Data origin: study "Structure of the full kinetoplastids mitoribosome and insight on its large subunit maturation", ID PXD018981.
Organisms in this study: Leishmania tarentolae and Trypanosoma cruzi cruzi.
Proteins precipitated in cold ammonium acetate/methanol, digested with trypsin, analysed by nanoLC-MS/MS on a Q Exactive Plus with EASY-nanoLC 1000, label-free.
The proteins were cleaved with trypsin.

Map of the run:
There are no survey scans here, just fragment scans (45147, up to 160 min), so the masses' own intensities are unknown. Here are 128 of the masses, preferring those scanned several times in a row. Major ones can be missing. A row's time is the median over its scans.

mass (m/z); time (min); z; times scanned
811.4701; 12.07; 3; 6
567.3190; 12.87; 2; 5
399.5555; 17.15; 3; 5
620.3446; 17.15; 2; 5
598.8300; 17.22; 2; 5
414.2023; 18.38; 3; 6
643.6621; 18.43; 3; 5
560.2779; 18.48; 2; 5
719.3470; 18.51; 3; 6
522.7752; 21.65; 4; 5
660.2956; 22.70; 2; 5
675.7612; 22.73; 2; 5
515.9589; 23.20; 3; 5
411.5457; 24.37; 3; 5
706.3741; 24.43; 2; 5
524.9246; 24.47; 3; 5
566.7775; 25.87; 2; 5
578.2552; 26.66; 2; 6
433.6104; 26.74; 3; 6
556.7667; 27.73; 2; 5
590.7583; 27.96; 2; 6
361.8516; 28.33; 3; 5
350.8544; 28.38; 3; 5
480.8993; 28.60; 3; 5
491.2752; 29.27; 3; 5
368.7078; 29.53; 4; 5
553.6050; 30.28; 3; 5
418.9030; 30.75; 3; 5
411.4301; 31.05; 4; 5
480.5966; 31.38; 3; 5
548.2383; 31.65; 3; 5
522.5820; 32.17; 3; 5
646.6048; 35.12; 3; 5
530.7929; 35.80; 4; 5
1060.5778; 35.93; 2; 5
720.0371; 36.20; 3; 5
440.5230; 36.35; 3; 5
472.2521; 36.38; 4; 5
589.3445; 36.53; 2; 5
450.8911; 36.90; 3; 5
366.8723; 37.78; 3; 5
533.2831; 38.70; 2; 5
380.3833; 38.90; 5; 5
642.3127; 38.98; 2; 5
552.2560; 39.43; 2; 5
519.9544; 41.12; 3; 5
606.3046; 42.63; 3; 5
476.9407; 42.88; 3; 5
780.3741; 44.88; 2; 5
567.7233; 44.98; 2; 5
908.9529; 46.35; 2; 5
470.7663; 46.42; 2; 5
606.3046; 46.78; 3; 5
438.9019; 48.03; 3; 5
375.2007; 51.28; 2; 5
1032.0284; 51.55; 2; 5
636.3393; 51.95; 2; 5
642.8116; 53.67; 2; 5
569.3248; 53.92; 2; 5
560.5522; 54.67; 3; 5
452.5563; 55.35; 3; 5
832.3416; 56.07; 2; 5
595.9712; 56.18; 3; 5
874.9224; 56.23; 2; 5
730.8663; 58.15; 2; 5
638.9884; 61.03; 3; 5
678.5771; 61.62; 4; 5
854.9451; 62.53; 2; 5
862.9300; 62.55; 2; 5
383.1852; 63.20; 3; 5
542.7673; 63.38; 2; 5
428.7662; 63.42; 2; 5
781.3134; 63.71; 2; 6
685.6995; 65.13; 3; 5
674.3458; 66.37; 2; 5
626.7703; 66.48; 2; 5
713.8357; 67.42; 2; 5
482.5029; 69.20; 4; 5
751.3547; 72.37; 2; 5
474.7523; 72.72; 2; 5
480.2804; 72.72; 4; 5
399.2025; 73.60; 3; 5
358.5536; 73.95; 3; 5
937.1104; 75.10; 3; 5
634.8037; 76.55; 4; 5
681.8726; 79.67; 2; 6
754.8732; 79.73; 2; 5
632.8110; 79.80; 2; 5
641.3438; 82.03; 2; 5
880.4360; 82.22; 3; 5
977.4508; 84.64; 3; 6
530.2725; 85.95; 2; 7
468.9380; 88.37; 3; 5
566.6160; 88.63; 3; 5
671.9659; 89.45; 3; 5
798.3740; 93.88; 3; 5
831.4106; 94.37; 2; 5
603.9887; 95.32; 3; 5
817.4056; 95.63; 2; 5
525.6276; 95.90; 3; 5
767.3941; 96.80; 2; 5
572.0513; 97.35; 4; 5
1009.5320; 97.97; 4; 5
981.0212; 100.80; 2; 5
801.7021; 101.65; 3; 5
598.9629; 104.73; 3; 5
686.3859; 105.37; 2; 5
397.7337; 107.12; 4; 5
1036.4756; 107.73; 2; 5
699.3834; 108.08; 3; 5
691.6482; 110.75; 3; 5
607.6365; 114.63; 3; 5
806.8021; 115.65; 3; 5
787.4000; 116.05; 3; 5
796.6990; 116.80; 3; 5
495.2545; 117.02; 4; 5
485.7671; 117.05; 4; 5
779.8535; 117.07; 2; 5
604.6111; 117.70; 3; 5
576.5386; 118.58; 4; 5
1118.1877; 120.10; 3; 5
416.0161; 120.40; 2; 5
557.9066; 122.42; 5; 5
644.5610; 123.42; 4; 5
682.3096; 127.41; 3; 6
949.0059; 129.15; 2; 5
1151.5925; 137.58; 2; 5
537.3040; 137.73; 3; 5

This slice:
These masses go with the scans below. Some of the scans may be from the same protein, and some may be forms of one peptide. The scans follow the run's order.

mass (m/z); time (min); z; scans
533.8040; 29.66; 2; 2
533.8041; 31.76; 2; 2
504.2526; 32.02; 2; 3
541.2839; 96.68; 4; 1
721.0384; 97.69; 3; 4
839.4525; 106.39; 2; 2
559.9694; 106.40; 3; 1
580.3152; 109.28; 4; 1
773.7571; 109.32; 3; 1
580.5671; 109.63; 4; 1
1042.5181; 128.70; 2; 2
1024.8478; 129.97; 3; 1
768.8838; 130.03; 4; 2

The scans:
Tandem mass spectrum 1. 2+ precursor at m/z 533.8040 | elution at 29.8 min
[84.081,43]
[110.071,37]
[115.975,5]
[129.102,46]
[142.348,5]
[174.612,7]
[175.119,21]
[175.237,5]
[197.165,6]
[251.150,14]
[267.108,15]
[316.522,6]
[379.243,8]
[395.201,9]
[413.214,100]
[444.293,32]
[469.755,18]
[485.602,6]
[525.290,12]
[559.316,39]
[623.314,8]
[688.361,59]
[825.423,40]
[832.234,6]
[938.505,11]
Matched peaks: y(1) at 175.119, y(4) at 444.293, y(5) at 559.316, y(6) at 688.361, y(7) at 825.423, y(7)^2 at 413.214, y(8) at 938.505, y(8)^2 at 469.755, b(3) at 379.243, b(5) at 623.314, precursor-NH3^2 at 525.290, int(LH) at 251.150, int(HE) at 267.108, imm K-NH3 at 84.081, imm H at 110.071
Rank 1: KLHEN(+0.98)GVLR (prob. 0.99)

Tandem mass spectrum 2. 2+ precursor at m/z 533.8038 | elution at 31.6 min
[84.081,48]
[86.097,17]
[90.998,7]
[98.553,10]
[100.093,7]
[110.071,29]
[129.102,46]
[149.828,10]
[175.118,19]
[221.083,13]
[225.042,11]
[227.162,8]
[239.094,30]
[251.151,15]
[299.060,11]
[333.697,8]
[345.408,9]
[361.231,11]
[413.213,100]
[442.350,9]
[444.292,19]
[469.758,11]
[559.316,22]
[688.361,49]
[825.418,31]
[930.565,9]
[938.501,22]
Same precursor as scan 1, but 2 min later. The peaks in common include scan 1's y(1), y(4), y(5), y(6), y(7), y(7)^2, y(8) and y(8)^2.
Matched peaks: y(1) at 175.118, y(4) at 444.292, y(5) at 559.316, y(6) at 688.361, y(7) at 825.418, y(7)^2 at 413.213, y(8) at 938.501, y(8)^2 at 469.758, b(3)-H2O at 361.231, int(LH) at 251.151, imm K-NH3 at 84.081, imm L/I at 86.097, imm H at 110.071
Rank 1: KLHEN(+0.98)GVLR (prob. 0.99)

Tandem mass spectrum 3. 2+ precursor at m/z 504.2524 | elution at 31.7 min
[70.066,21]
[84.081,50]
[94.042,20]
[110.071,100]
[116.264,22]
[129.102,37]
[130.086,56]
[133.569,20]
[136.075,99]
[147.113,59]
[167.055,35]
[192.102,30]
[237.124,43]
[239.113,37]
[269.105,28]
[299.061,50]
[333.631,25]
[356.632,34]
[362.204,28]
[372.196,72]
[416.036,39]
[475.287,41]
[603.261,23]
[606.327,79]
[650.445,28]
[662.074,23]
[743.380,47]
Matched peaks: y(1) at 147.113, y(4) at 362.204, y(5) at 475.287, y(6) at 606.327, y(7) at 743.380, y(7)^2 at 372.196, y(1)-H2O at 129.102, y(1)-NH3 at 130.086, a(2) at 237.124, int(TH) at 239.113, int(HM) at 269.105, imm K-NH3 at 84.081, imm H at 110.071, imm Y at 136.075
Rank 1: YTHMLGGTK (prob. 0.99)

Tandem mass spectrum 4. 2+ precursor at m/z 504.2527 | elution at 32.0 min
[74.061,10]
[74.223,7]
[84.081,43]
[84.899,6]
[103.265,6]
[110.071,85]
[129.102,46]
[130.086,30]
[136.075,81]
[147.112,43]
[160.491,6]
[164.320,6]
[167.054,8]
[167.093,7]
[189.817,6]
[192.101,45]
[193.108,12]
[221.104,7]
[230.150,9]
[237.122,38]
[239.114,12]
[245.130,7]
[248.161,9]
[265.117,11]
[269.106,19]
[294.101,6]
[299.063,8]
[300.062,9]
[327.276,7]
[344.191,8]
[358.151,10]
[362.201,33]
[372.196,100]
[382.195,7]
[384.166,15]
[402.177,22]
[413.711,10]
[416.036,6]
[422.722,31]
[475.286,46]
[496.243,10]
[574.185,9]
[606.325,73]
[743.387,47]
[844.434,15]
The same precursor as scan 3 and at about the same time. The peaks in common include scan 3's y(1), y(4), y(5), y(6), y(7) and y(7)^2.
Matched peaks: y(1) at 147.112, y(2) at 248.161, y(4) at 362.201, y(5) at 475.286, y(6) at 606.325, y(7) at 743.387, y(7)^2 at 372.196, y(8) at 844.434, y(8)^2 at 422.722, b(2) at 265.117, b(3) at 402.177, y(1)-H2O at 129.102, y(1)-NH3 at 130.086, y(2)-H2O at 230.150, y(4)-H2O at 344.191, y(8)-H2O^2 at 413.711, b(3)-H2O at 384.166, a(2) at 237.122, int(TH-H2O) at 221.104, int(TH) at 239.114, int(ML) at 245.130, int(HM) at 269.106, imm T at 74.061, imm K-NH3 at 84.081, imm H at 110.071, imm Y at 136.075
Rank 1: YTHMLGGTK (prob. 0.99)

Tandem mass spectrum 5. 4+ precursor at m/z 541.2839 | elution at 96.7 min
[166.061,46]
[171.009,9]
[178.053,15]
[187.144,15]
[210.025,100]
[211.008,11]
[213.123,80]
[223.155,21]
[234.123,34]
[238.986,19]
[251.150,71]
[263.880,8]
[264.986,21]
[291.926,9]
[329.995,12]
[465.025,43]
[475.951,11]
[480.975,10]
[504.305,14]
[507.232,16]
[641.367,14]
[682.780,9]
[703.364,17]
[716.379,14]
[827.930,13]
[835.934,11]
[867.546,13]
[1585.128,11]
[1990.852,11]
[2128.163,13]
Matched peaks: y(2) at 213.123, y(4) at 507.232, b(2) at 251.150, b(14)^2 at 827.930, a(2) at 223.155, int(PLHR) at 504.305, int(PLHRPD) at 716.379
Rank 1: IHPLHRPDGFLKENMYPP with an M+1 precursor (prob. 0.60)

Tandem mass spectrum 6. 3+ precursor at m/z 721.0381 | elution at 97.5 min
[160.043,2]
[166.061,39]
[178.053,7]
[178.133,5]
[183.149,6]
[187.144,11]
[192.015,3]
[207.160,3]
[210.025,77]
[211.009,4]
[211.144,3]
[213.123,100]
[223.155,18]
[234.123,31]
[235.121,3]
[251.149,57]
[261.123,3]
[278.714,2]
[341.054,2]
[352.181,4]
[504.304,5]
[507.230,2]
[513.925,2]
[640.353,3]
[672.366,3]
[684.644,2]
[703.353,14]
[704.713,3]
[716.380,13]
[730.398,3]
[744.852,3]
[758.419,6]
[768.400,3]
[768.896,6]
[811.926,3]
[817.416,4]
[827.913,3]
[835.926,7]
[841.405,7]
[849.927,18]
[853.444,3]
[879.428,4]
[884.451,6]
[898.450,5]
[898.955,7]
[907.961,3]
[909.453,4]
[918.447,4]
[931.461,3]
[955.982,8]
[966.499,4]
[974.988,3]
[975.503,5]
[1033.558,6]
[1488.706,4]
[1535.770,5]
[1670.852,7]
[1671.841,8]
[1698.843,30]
Matched peaks: y(2) at 213.123, y(4) at 507.230, y(16)^2 at 955.982, b(2) at 251.149, b(16)^2 at 974.988, y(15)-H2O^2 at 898.450, b(15)-H2O^2 at 884.451, a(2) at 223.155, int(PLHR) at 504.304, int(PLHRPD) at 716.380, y(15)-H2O^2 13C at 898.955
Rank 1: IHPLHRPDGFLKENMYPP (prob. 0.55)

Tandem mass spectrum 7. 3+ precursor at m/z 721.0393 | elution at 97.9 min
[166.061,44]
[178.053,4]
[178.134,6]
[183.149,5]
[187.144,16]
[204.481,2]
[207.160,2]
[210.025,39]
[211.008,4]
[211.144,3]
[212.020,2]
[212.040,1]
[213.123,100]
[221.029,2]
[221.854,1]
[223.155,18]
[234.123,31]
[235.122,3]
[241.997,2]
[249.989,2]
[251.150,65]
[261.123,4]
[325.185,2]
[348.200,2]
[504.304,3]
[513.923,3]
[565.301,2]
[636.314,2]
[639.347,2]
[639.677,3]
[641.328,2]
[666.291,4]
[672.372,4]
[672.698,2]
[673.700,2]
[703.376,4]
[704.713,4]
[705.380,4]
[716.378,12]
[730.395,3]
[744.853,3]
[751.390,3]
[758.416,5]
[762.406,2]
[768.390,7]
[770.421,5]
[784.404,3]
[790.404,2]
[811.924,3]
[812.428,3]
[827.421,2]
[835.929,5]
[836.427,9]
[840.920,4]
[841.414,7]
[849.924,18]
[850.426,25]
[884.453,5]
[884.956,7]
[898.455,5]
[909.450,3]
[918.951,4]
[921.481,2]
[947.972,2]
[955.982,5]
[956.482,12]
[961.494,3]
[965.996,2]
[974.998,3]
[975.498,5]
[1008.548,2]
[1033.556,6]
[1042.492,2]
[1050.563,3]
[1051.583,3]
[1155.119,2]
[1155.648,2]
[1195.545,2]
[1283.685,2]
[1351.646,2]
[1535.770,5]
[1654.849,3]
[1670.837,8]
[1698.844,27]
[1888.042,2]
Matched peaks: y(2) at 213.123, y(16)^2 at 955.982, b(2) at 251.150, b(3) at 348.200, b(11) at 1283.685, b(14) at 1654.849, b(16)^2 at 974.998, y(15)-H2O^2 at 898.455, b(13)-NH3^2 at 762.406, b(15)-H2O^2 at 884.453, b(15)-NH3^2 at 884.956, b(16)-H2O^2 at 965.996, a(2) at 223.155, int(PLHR) at 504.304, int(PLHRPD) at 716.378, b(16)^2 13C at 975.498
Rank 1: IHPLHRPDGFLKENMYPP (prob. 0.60)

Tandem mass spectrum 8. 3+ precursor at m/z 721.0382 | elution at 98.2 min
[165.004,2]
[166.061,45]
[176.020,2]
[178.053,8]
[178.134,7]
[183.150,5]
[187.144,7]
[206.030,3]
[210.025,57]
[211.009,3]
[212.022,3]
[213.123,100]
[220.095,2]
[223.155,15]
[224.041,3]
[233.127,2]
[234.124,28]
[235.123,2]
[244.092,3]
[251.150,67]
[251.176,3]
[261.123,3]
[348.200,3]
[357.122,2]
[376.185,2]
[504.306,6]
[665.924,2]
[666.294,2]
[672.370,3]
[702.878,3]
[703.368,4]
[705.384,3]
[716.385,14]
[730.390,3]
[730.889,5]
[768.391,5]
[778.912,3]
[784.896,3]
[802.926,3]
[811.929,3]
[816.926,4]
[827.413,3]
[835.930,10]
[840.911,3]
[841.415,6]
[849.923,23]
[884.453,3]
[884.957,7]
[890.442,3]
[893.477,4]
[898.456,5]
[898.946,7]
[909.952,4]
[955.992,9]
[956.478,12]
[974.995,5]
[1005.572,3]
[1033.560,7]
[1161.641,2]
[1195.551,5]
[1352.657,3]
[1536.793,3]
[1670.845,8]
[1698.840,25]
Matched peaks: y(2) at 213.123, y(3) at 376.185, y(16)^2 at 955.992, b(2) at 251.150, b(3) at 348.200, b(16)^2 at 974.995, y(15)-H2O^2 at 898.456, y(15)-NH3^2 at 898.946, b(15)-H2O^2 at 884.453, b(15)-NH3^2 at 884.957, a(2) at 223.155, int(PLHR) at 504.306, int(PLHRPD) at 716.385
Rank 1: IHPLHRPDGFLKENMYPP (prob. 0.60)

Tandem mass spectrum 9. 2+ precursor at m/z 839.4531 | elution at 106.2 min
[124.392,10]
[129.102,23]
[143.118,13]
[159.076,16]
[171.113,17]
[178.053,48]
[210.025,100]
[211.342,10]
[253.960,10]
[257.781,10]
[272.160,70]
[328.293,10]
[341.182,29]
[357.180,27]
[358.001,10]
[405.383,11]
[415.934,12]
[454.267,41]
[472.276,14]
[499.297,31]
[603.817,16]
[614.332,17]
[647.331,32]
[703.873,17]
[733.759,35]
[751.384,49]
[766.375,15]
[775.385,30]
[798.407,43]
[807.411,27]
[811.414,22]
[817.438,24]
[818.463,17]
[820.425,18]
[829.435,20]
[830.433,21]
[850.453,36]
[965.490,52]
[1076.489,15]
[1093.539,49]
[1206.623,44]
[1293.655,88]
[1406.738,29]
Matched peaks: y(4) at 499.297, y(5) at 614.332, y(6) at 751.384, y(7) at 850.453, y(8) at 965.490, y(9) at 1093.539, y(10) at 1206.623, y(10)^2 at 603.817, b(2) at 159.076, b(3) at 272.160, b(5) at 472.276, b(12) at 1293.655, b(12)^2 at 647.331, b(13) at 1406.738, b(13)^2 at 703.873, b(5)-H2O at 454.267, b(8)-NH3 at 811.414, precursor-H2O^2 at 830.433, int(GL-CO) at 143.118, int(GL) at 171.113, int(IQD) at 357.180
Rank 1: TGLLSIQDVHDNLPR (prob. 0.50); alternatively TGLISIQDVHDNLPR (prob. 0.50)
These differ only by I and L, which have the same mass.

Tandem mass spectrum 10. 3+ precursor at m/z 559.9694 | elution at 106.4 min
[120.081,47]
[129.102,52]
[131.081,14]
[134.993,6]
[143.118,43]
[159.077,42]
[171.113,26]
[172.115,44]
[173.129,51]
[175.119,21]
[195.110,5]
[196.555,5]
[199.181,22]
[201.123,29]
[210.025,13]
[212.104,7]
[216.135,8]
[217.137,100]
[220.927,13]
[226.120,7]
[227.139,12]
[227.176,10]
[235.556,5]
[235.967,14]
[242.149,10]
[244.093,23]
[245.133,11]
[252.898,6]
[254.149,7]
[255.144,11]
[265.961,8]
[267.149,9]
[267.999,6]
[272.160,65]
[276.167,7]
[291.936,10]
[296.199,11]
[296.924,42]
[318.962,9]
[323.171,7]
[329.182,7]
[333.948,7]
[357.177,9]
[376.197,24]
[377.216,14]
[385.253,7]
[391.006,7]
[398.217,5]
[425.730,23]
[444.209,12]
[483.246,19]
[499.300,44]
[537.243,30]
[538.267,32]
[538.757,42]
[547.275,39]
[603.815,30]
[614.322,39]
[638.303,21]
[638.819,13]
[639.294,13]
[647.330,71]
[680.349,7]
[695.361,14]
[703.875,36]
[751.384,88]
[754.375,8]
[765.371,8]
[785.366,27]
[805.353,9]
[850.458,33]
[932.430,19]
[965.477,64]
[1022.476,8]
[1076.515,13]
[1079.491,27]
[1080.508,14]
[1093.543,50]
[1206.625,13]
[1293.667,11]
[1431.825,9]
Matched peaks: y(1) at 175.119, y(3) at 385.253, y(4) at 499.300, y(5) at 614.322, y(6) at 751.384, y(6)^2 at 376.197, y(7) at 850.458, y(7)^2 at 425.730, y(8) at 965.477, y(8)^2 at 483.246, y(9) at 1093.543, y(9)^2 at 547.275, y(10) at 1206.625, y(10)^2 at 603.815, b(2) at 159.077, b(3) at 272.160, b(12) at 1293.667, b(12)^2 at 647.330, b(13)^2 at 703.875, y(2)-NH3 at 255.144, y(9)-NH3 at 1076.515, y(9)-H2O^2 at 538.267, y(9)-NH3^2 at 538.757, b(3)-H2O at 254.149, b(12)-NH3^2 at 638.819, b(13)-NH3^2 at 695.361, a(2) at 131.081, int(GL-CO) at 143.118, int(GL) at 171.113, int(LS-CO) at 173.129, int(LL-CO) at 199.181, int(LS) at 201.123, int(LL) at 227.176, int(IQ) at 242.149, int(QD) at 244.093, int(SIQ) at 329.182, int(IQD) at 357.177, int(SIQD) at 444.209
Rank 1: TGLLSIQDVHDNLPR (prob. 0.50); alternatively TGLISIQDVHDNLPR (prob. 0.50)
These differ only by I and L, which have the same mass.
Likely interfering peptide: MILSKDEPNKFFFTC(+57.02)TTR/4 at m/z 559.53, with b(2) at 245.133, y(2) at 276.167, y(3) at 377.216, y(4) at 537.243, y(6) at 785.366, y(7) at 932.430

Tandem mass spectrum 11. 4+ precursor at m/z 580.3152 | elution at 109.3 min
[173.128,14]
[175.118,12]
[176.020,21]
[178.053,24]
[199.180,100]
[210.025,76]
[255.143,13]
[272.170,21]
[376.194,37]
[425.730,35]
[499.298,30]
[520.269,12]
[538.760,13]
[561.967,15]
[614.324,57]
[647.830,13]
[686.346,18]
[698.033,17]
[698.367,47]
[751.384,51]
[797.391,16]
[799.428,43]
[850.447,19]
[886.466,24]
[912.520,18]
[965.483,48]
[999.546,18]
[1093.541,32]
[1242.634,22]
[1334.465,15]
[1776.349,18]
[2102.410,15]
Matched peaks: y(1) at 175.118, y(2) at 272.170, y(4) at 499.298, y(5) at 614.324, y(6) at 751.384, y(6)^2 at 376.194, y(7) at 850.447, y(7)^2 at 425.730, y(8) at 965.483, y(9) at 1093.541, y(18)^3 at 698.033, b(7) at 799.428, b(8) at 912.520, y(2)-NH3 at 255.143, y(9)-NH3^2 at 538.760, a(2) at 199.180
Rank 1: LIEERTGLLSIQDVHDNLPR (prob. 0.50); alternatively LIEERTGLISIQDVHDNLPR (prob. 0.50)
These differ only by I and L, which have the same mass.

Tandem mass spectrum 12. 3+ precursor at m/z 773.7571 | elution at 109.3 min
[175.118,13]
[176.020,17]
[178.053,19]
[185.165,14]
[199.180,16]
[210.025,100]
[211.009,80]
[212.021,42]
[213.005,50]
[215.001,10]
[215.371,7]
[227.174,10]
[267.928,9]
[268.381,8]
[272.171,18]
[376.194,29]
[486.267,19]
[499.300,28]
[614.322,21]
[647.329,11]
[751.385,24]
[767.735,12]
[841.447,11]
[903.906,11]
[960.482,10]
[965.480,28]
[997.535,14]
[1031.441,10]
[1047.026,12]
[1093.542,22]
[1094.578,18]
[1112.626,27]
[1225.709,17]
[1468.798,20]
Matched peaks: y(1) at 175.118, y(2) at 272.171, y(4) at 499.300, y(5) at 614.322, y(6) at 751.385, y(6)^2 at 376.194, y(8) at 965.480, y(9) at 1093.542, y(11)^2 at 647.329, b(2) at 227.174, b(10) at 1112.626, b(11) at 1225.709, b(13) at 1468.798, y(19)-NH3^2 at 1094.578, a(2) at 199.180, precursor-NH3^3 at 767.735
Rank 1: LIEERTGLLSIQDVHDNLPR with an M+1 precursor (prob. 0.50); alternatively LIEERTGLISIQDVHDNLPR with an M+1 precursor (prob. 0.50)
These differ only by I and L, which have the same mass.

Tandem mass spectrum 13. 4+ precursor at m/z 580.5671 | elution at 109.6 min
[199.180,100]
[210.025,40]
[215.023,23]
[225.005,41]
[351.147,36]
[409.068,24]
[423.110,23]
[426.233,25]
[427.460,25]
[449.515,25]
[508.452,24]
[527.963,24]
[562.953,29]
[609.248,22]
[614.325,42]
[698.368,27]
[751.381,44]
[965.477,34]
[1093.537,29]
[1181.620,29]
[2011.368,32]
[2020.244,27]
Matched peaks: y(5) at 614.325, y(6) at 751.381, y(8) at 965.477, y(9) at 1093.537, a(2) at 199.180
Rank 1: LIEERTGLLSIQDVHDNLPR with an M+1 precursor (prob. 0.30); alternatively LIEERTGLISIQDVHDNLPR with an M+1 precursor (prob. 0.30)
These differ only by I and L, which have the same mass.

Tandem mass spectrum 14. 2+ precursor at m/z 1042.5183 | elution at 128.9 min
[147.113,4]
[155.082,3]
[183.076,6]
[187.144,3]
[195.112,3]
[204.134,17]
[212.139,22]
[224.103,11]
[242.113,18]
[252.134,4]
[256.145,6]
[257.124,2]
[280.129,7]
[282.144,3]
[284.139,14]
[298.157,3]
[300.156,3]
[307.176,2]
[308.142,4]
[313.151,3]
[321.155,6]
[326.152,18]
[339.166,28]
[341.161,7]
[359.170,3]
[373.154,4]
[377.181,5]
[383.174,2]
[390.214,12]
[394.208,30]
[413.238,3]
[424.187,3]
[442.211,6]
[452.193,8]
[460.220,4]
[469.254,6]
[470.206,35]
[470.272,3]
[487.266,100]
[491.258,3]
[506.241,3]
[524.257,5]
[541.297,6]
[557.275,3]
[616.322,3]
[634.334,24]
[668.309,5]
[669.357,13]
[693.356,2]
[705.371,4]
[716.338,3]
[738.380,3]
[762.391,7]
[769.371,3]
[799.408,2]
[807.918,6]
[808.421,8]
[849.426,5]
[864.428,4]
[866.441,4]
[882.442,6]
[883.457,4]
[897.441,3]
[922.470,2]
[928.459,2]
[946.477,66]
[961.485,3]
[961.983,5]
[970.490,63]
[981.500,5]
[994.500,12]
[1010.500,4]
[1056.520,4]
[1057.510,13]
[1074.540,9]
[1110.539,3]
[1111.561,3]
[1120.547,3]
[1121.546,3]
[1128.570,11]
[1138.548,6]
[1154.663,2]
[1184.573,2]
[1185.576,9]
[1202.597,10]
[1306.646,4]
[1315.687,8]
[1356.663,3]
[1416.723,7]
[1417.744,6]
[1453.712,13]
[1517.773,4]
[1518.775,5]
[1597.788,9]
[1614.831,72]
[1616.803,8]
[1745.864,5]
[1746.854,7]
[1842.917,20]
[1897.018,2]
Matched peaks: y(1) at 147.113, y(2) at 204.134, y(3) at 390.214, y(4) at 487.266, y(5) at 634.334, y(6) at 705.371, y(7) at 762.391, y(8) at 849.426, y(9) at 946.477, y(10) at 1074.540, y(11) at 1202.597, y(12) at 1315.687, y(13) at 1416.723, y(14) at 1517.773, y(15) at 1614.831, y(15)^2 at 807.918, y(16) at 1745.864, y(17) at 1842.917, y(18)^2 at 970.490, b(3) at 242.113, b(4) at 339.166, b(5) at 470.206, b(7) at 668.309, b(9) at 882.442, b(10) at 1010.500, b(11) at 1138.548, y(4)-H2O at 469.254, y(9)-H2O at 928.459, y(10)-H2O at 1056.520, y(10)-NH3 at 1057.510, y(11)-H2O at 1184.573, y(11)-NH3 at 1185.576, y(15)-NH3^2 at 799.408, y(18)-H2O^2 at 961.485, y(18)-NH3^2 at 961.983, b(3)-H2O at 224.103, b(4)-H2O at 321.155, b(5)-H2O at 452.193, b(9)-H2O at 864.428, b(11)-H2O at 1120.547, a(5) at 442.211, int(GP) at 155.082, int(PP) at 195.112, int(GPP) at 252.134, int(PW-CO) at 256.145, int(QQ) at 257.124, int(PTT-H2O) at 282.144, int(PW) at 284.139, int(PTT) at 300.156, int(QPS) at 313.151, int(PPM) at 326.152, int(PWG) at 341.161, int(GPPM) at 383.174, int(PTTL) at 413.238, int(PSGAF) at 460.220, int(PPMPT) at 524.257, int(PTTLQ) at 541.297, int(PSGAFP) at 557.275, int(PTTLQQ) at 669.357, y(15)^2 13C at 808.421, b(11)-H2O 13C at 1121.546, y(14) 13C at 1518.775, y(16) 13C at 1746.854
Rank 1: SGPPMPTTLQQPSGAFPWGK (prob. 0.99)

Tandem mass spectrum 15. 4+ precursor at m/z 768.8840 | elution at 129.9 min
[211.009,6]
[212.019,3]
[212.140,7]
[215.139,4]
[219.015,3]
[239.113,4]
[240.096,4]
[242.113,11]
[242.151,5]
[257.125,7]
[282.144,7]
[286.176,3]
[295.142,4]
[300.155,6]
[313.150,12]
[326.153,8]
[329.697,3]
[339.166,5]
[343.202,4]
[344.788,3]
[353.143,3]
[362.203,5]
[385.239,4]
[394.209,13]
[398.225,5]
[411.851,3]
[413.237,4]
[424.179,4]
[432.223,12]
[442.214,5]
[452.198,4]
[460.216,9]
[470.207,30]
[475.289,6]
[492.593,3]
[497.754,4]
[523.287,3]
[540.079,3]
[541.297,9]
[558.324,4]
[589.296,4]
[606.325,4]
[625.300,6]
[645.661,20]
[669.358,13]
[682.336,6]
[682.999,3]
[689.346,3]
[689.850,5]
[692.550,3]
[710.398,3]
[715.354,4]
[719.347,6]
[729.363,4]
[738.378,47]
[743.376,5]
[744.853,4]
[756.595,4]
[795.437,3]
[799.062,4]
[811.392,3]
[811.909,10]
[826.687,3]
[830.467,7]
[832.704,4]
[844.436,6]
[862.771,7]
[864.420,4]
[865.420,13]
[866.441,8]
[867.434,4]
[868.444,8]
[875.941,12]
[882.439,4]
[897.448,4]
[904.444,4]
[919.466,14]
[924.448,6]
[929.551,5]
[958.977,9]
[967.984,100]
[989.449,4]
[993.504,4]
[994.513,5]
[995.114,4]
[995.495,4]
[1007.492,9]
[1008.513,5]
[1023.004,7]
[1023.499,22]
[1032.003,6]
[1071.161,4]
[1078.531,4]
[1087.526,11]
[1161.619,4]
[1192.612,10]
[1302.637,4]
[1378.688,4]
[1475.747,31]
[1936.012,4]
Compared with scan 14, the neutral mass is about 988.48 Da heavier. Recurring here: scan 14's b(3), b(4), b(5) and b(9). Shifted by that mass: that scan's y(2) to 1192.612 (y(11) here), y(3) to 1378.688 (y(12) here), y(4) to 1475.747 (y(13) here).
Matched peaks: y(4) at 362.203, y(5) at 475.289, y(6) at 606.325, y(8) at 844.436, y(9) at 1007.492, y(11) at 1192.612, y(12) at 1378.688, y(12)^2 at 689.850, y(13) at 1475.747, y(13)^2 at 738.378, y(13)^3 at 492.593, y(14)^2 at 811.909, y(16)^2 at 875.941, y(17)^2 at 919.466, y(18)^2 at 967.984, y(18)^3 at 645.661, y(19)^2 at 1032.003, y(24)^3 at 868.444, b(3) at 242.113, b(4) at 339.166, b(5) at 470.207, b(9) at 882.439, b(25)^3 at 904.444, y(6)-NH3 at 589.296, y(13)-H2O^2 at 729.363, y(16)-NH3^2 at 867.434, y(18)-H2O^2 at 958.977, y(19)-H2O^2 at 1023.004, y(19)-NH3^2 at 1023.499, y(20)-NH3^2 at 1087.526, b(5)-H2O at 452.198, b(9)-H2O at 864.420, a(5) at 442.214, int(TL) at 215.139, int(TH) at 239.113, int(LQ) at 242.151, int(QQ) at 257.125, int(PTT-H2O) at 282.144, int(QPS-H2O) at 295.142, int(PTT) at 300.155, int(QPS) at 313.150, int(PPM) at 326.153, int(PTTL) at 413.237, int(PSGAF) at 460.216, int(PTTLQ) at 541.297, int(PPMPTT) at 625.300, int(PTTLQQ) at 669.358
Rank 1: SGPPMPTTLQQPSGAFPWGKYTHMLGGTK (prob. 0.99)

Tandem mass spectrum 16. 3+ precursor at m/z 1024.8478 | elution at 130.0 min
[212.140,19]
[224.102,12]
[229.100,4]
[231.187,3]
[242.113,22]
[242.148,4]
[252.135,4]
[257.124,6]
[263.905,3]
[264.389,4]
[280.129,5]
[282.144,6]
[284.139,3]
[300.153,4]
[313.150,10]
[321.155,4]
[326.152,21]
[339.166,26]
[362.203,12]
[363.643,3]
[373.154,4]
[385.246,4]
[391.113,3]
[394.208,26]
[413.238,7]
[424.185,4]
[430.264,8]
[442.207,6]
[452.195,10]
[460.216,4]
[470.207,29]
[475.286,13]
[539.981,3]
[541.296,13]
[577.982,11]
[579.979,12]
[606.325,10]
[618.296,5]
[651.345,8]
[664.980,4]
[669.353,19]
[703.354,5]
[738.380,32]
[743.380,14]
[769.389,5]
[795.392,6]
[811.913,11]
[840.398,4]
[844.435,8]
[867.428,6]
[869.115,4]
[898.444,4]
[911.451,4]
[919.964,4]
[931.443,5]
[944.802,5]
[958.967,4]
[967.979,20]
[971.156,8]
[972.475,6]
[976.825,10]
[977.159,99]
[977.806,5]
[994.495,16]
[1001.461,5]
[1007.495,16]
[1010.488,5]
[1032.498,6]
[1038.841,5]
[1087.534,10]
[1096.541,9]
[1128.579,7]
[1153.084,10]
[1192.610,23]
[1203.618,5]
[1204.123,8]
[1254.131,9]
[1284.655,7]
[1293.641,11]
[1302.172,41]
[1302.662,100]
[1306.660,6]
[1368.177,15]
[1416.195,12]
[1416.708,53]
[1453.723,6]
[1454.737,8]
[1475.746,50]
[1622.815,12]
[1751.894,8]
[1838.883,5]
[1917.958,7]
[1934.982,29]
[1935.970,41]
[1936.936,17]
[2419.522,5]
Same neutral mass as scan 15, in a different charge state and at about the same time. The peaks in common include that scan's y(6), y(8), y(9), y(11), y(13), y(13)^2, y(14)^2 and y(18)^2.
Matched peaks: y(4) at 362.203, y(5) at 475.286, y(6) at 606.325, y(7) at 743.380, y(8) at 844.435, y(9) at 1007.495, y(11) at 1192.610, y(13) at 1475.746, y(13)^2 at 738.380, y(14) at 1622.815, y(14)^2 at 811.913, y(18) at 1934.982, y(18)^2 at 967.979, y(24)^2 at 1302.172, y(26)^2 at 1416.195, y(27)^3 at 976.825, b(3) at 242.113, b(4) at 339.166, b(5) at 470.207, b(10) at 1010.488, y(16)-NH3^2 at 867.428, y(18)-H2O^2 at 958.967, y(20)-NH3^2 at 1087.534, y(24)-NH3^2 at 1293.641, b(3)-H2O at 224.102, b(4)-H2O at 321.155, b(5)-H2O at 452.195, int(GPP) at 252.135, int(PTT-H2O) at 282.144, int(PTT) at 300.153, int(QPS) at 313.150, int(PPM) at 326.152, int(PTTL) at 413.238, int(PSGAF) at 460.216, int(PTTLQ) at 541.296, int(PTTLQQ) at 669.353, y(18) 13C at 1935.970
Rank 1: SGPPMPTTLQQPSGAFPWGKYTHMLGGTK (prob. 0.90)

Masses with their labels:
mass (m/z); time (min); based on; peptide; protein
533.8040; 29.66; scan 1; KLHEN(+0.98)GVLR; Uncharacterized protein (A0A7J6Y0E1)
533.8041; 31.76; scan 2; KLHEN(+0.98)GVLR; Uncharacterized protein (A0A7J6Y0E1)
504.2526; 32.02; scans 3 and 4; YTHMLGGTK; Uncharacterized protein (A0A7J6Y0E1)
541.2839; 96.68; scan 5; IHPLHRPDGFLKENMYPP with an M+1 precursor (uncertain); Uncharacterized protein (A0A7J6Y0E1), if the peptide is right
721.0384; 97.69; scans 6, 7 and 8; IHPLHRPDGFLKENMYPP (uncertain); Uncharacterized protein (A0A7J6Y0E1), if the peptide is right
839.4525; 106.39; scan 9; TGLLSIQDVHDNLPR (I or L uncertain); Uncharacterized protein (A0A7J6Y0E1)
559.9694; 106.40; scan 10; TGLLSIQDVHDNLPR (I or L uncertain); Uncharacterized protein (A0A7J6Y0E1)
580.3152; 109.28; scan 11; LIEERTGLLSIQDVHDNLPR (I or L uncertain); Uncharacterized protein (A0A7J6Y0E1)
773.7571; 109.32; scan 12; LIEERTGLLSIQDVHDNLPR with an M+1 precursor (I or L uncertain); Uncharacterized protein (A0A7J6Y0E1)
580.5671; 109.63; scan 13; LIEERTGLLSIQDVHDNLPR with an M+1 precursor (only a guess); Uncharacterized protein (A0A7J6Y0E1), if the peptide is right
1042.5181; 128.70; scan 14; SGPPMPTTLQQPSGAFPWGK; Uncharacterized protein (A0A7J6Y0E1)
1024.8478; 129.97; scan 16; SGPPMPTTLQQPSGAFPWGKYTHMLGGTK; Uncharacterized protein (A0A7J6Y0E1)
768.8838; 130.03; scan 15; SGPPMPTTLQQPSGAFPWGKYTHMLGGTK; Uncharacterized protein (A0A7J6Y0E1)

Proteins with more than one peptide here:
- Scans 1, 2, 3, 4, 9, 10, 11, 12, 14, 15 and 16: 6 peptides of Uncharacterized protein (ECC02_007044, A0A7J6Y0E1, Trypanosoma cruzi). These scans cover residues 158-177, 216-224 and 239-267 of its 285 residues. Scans 5, 6, 7, 8 and 13 may belong here too.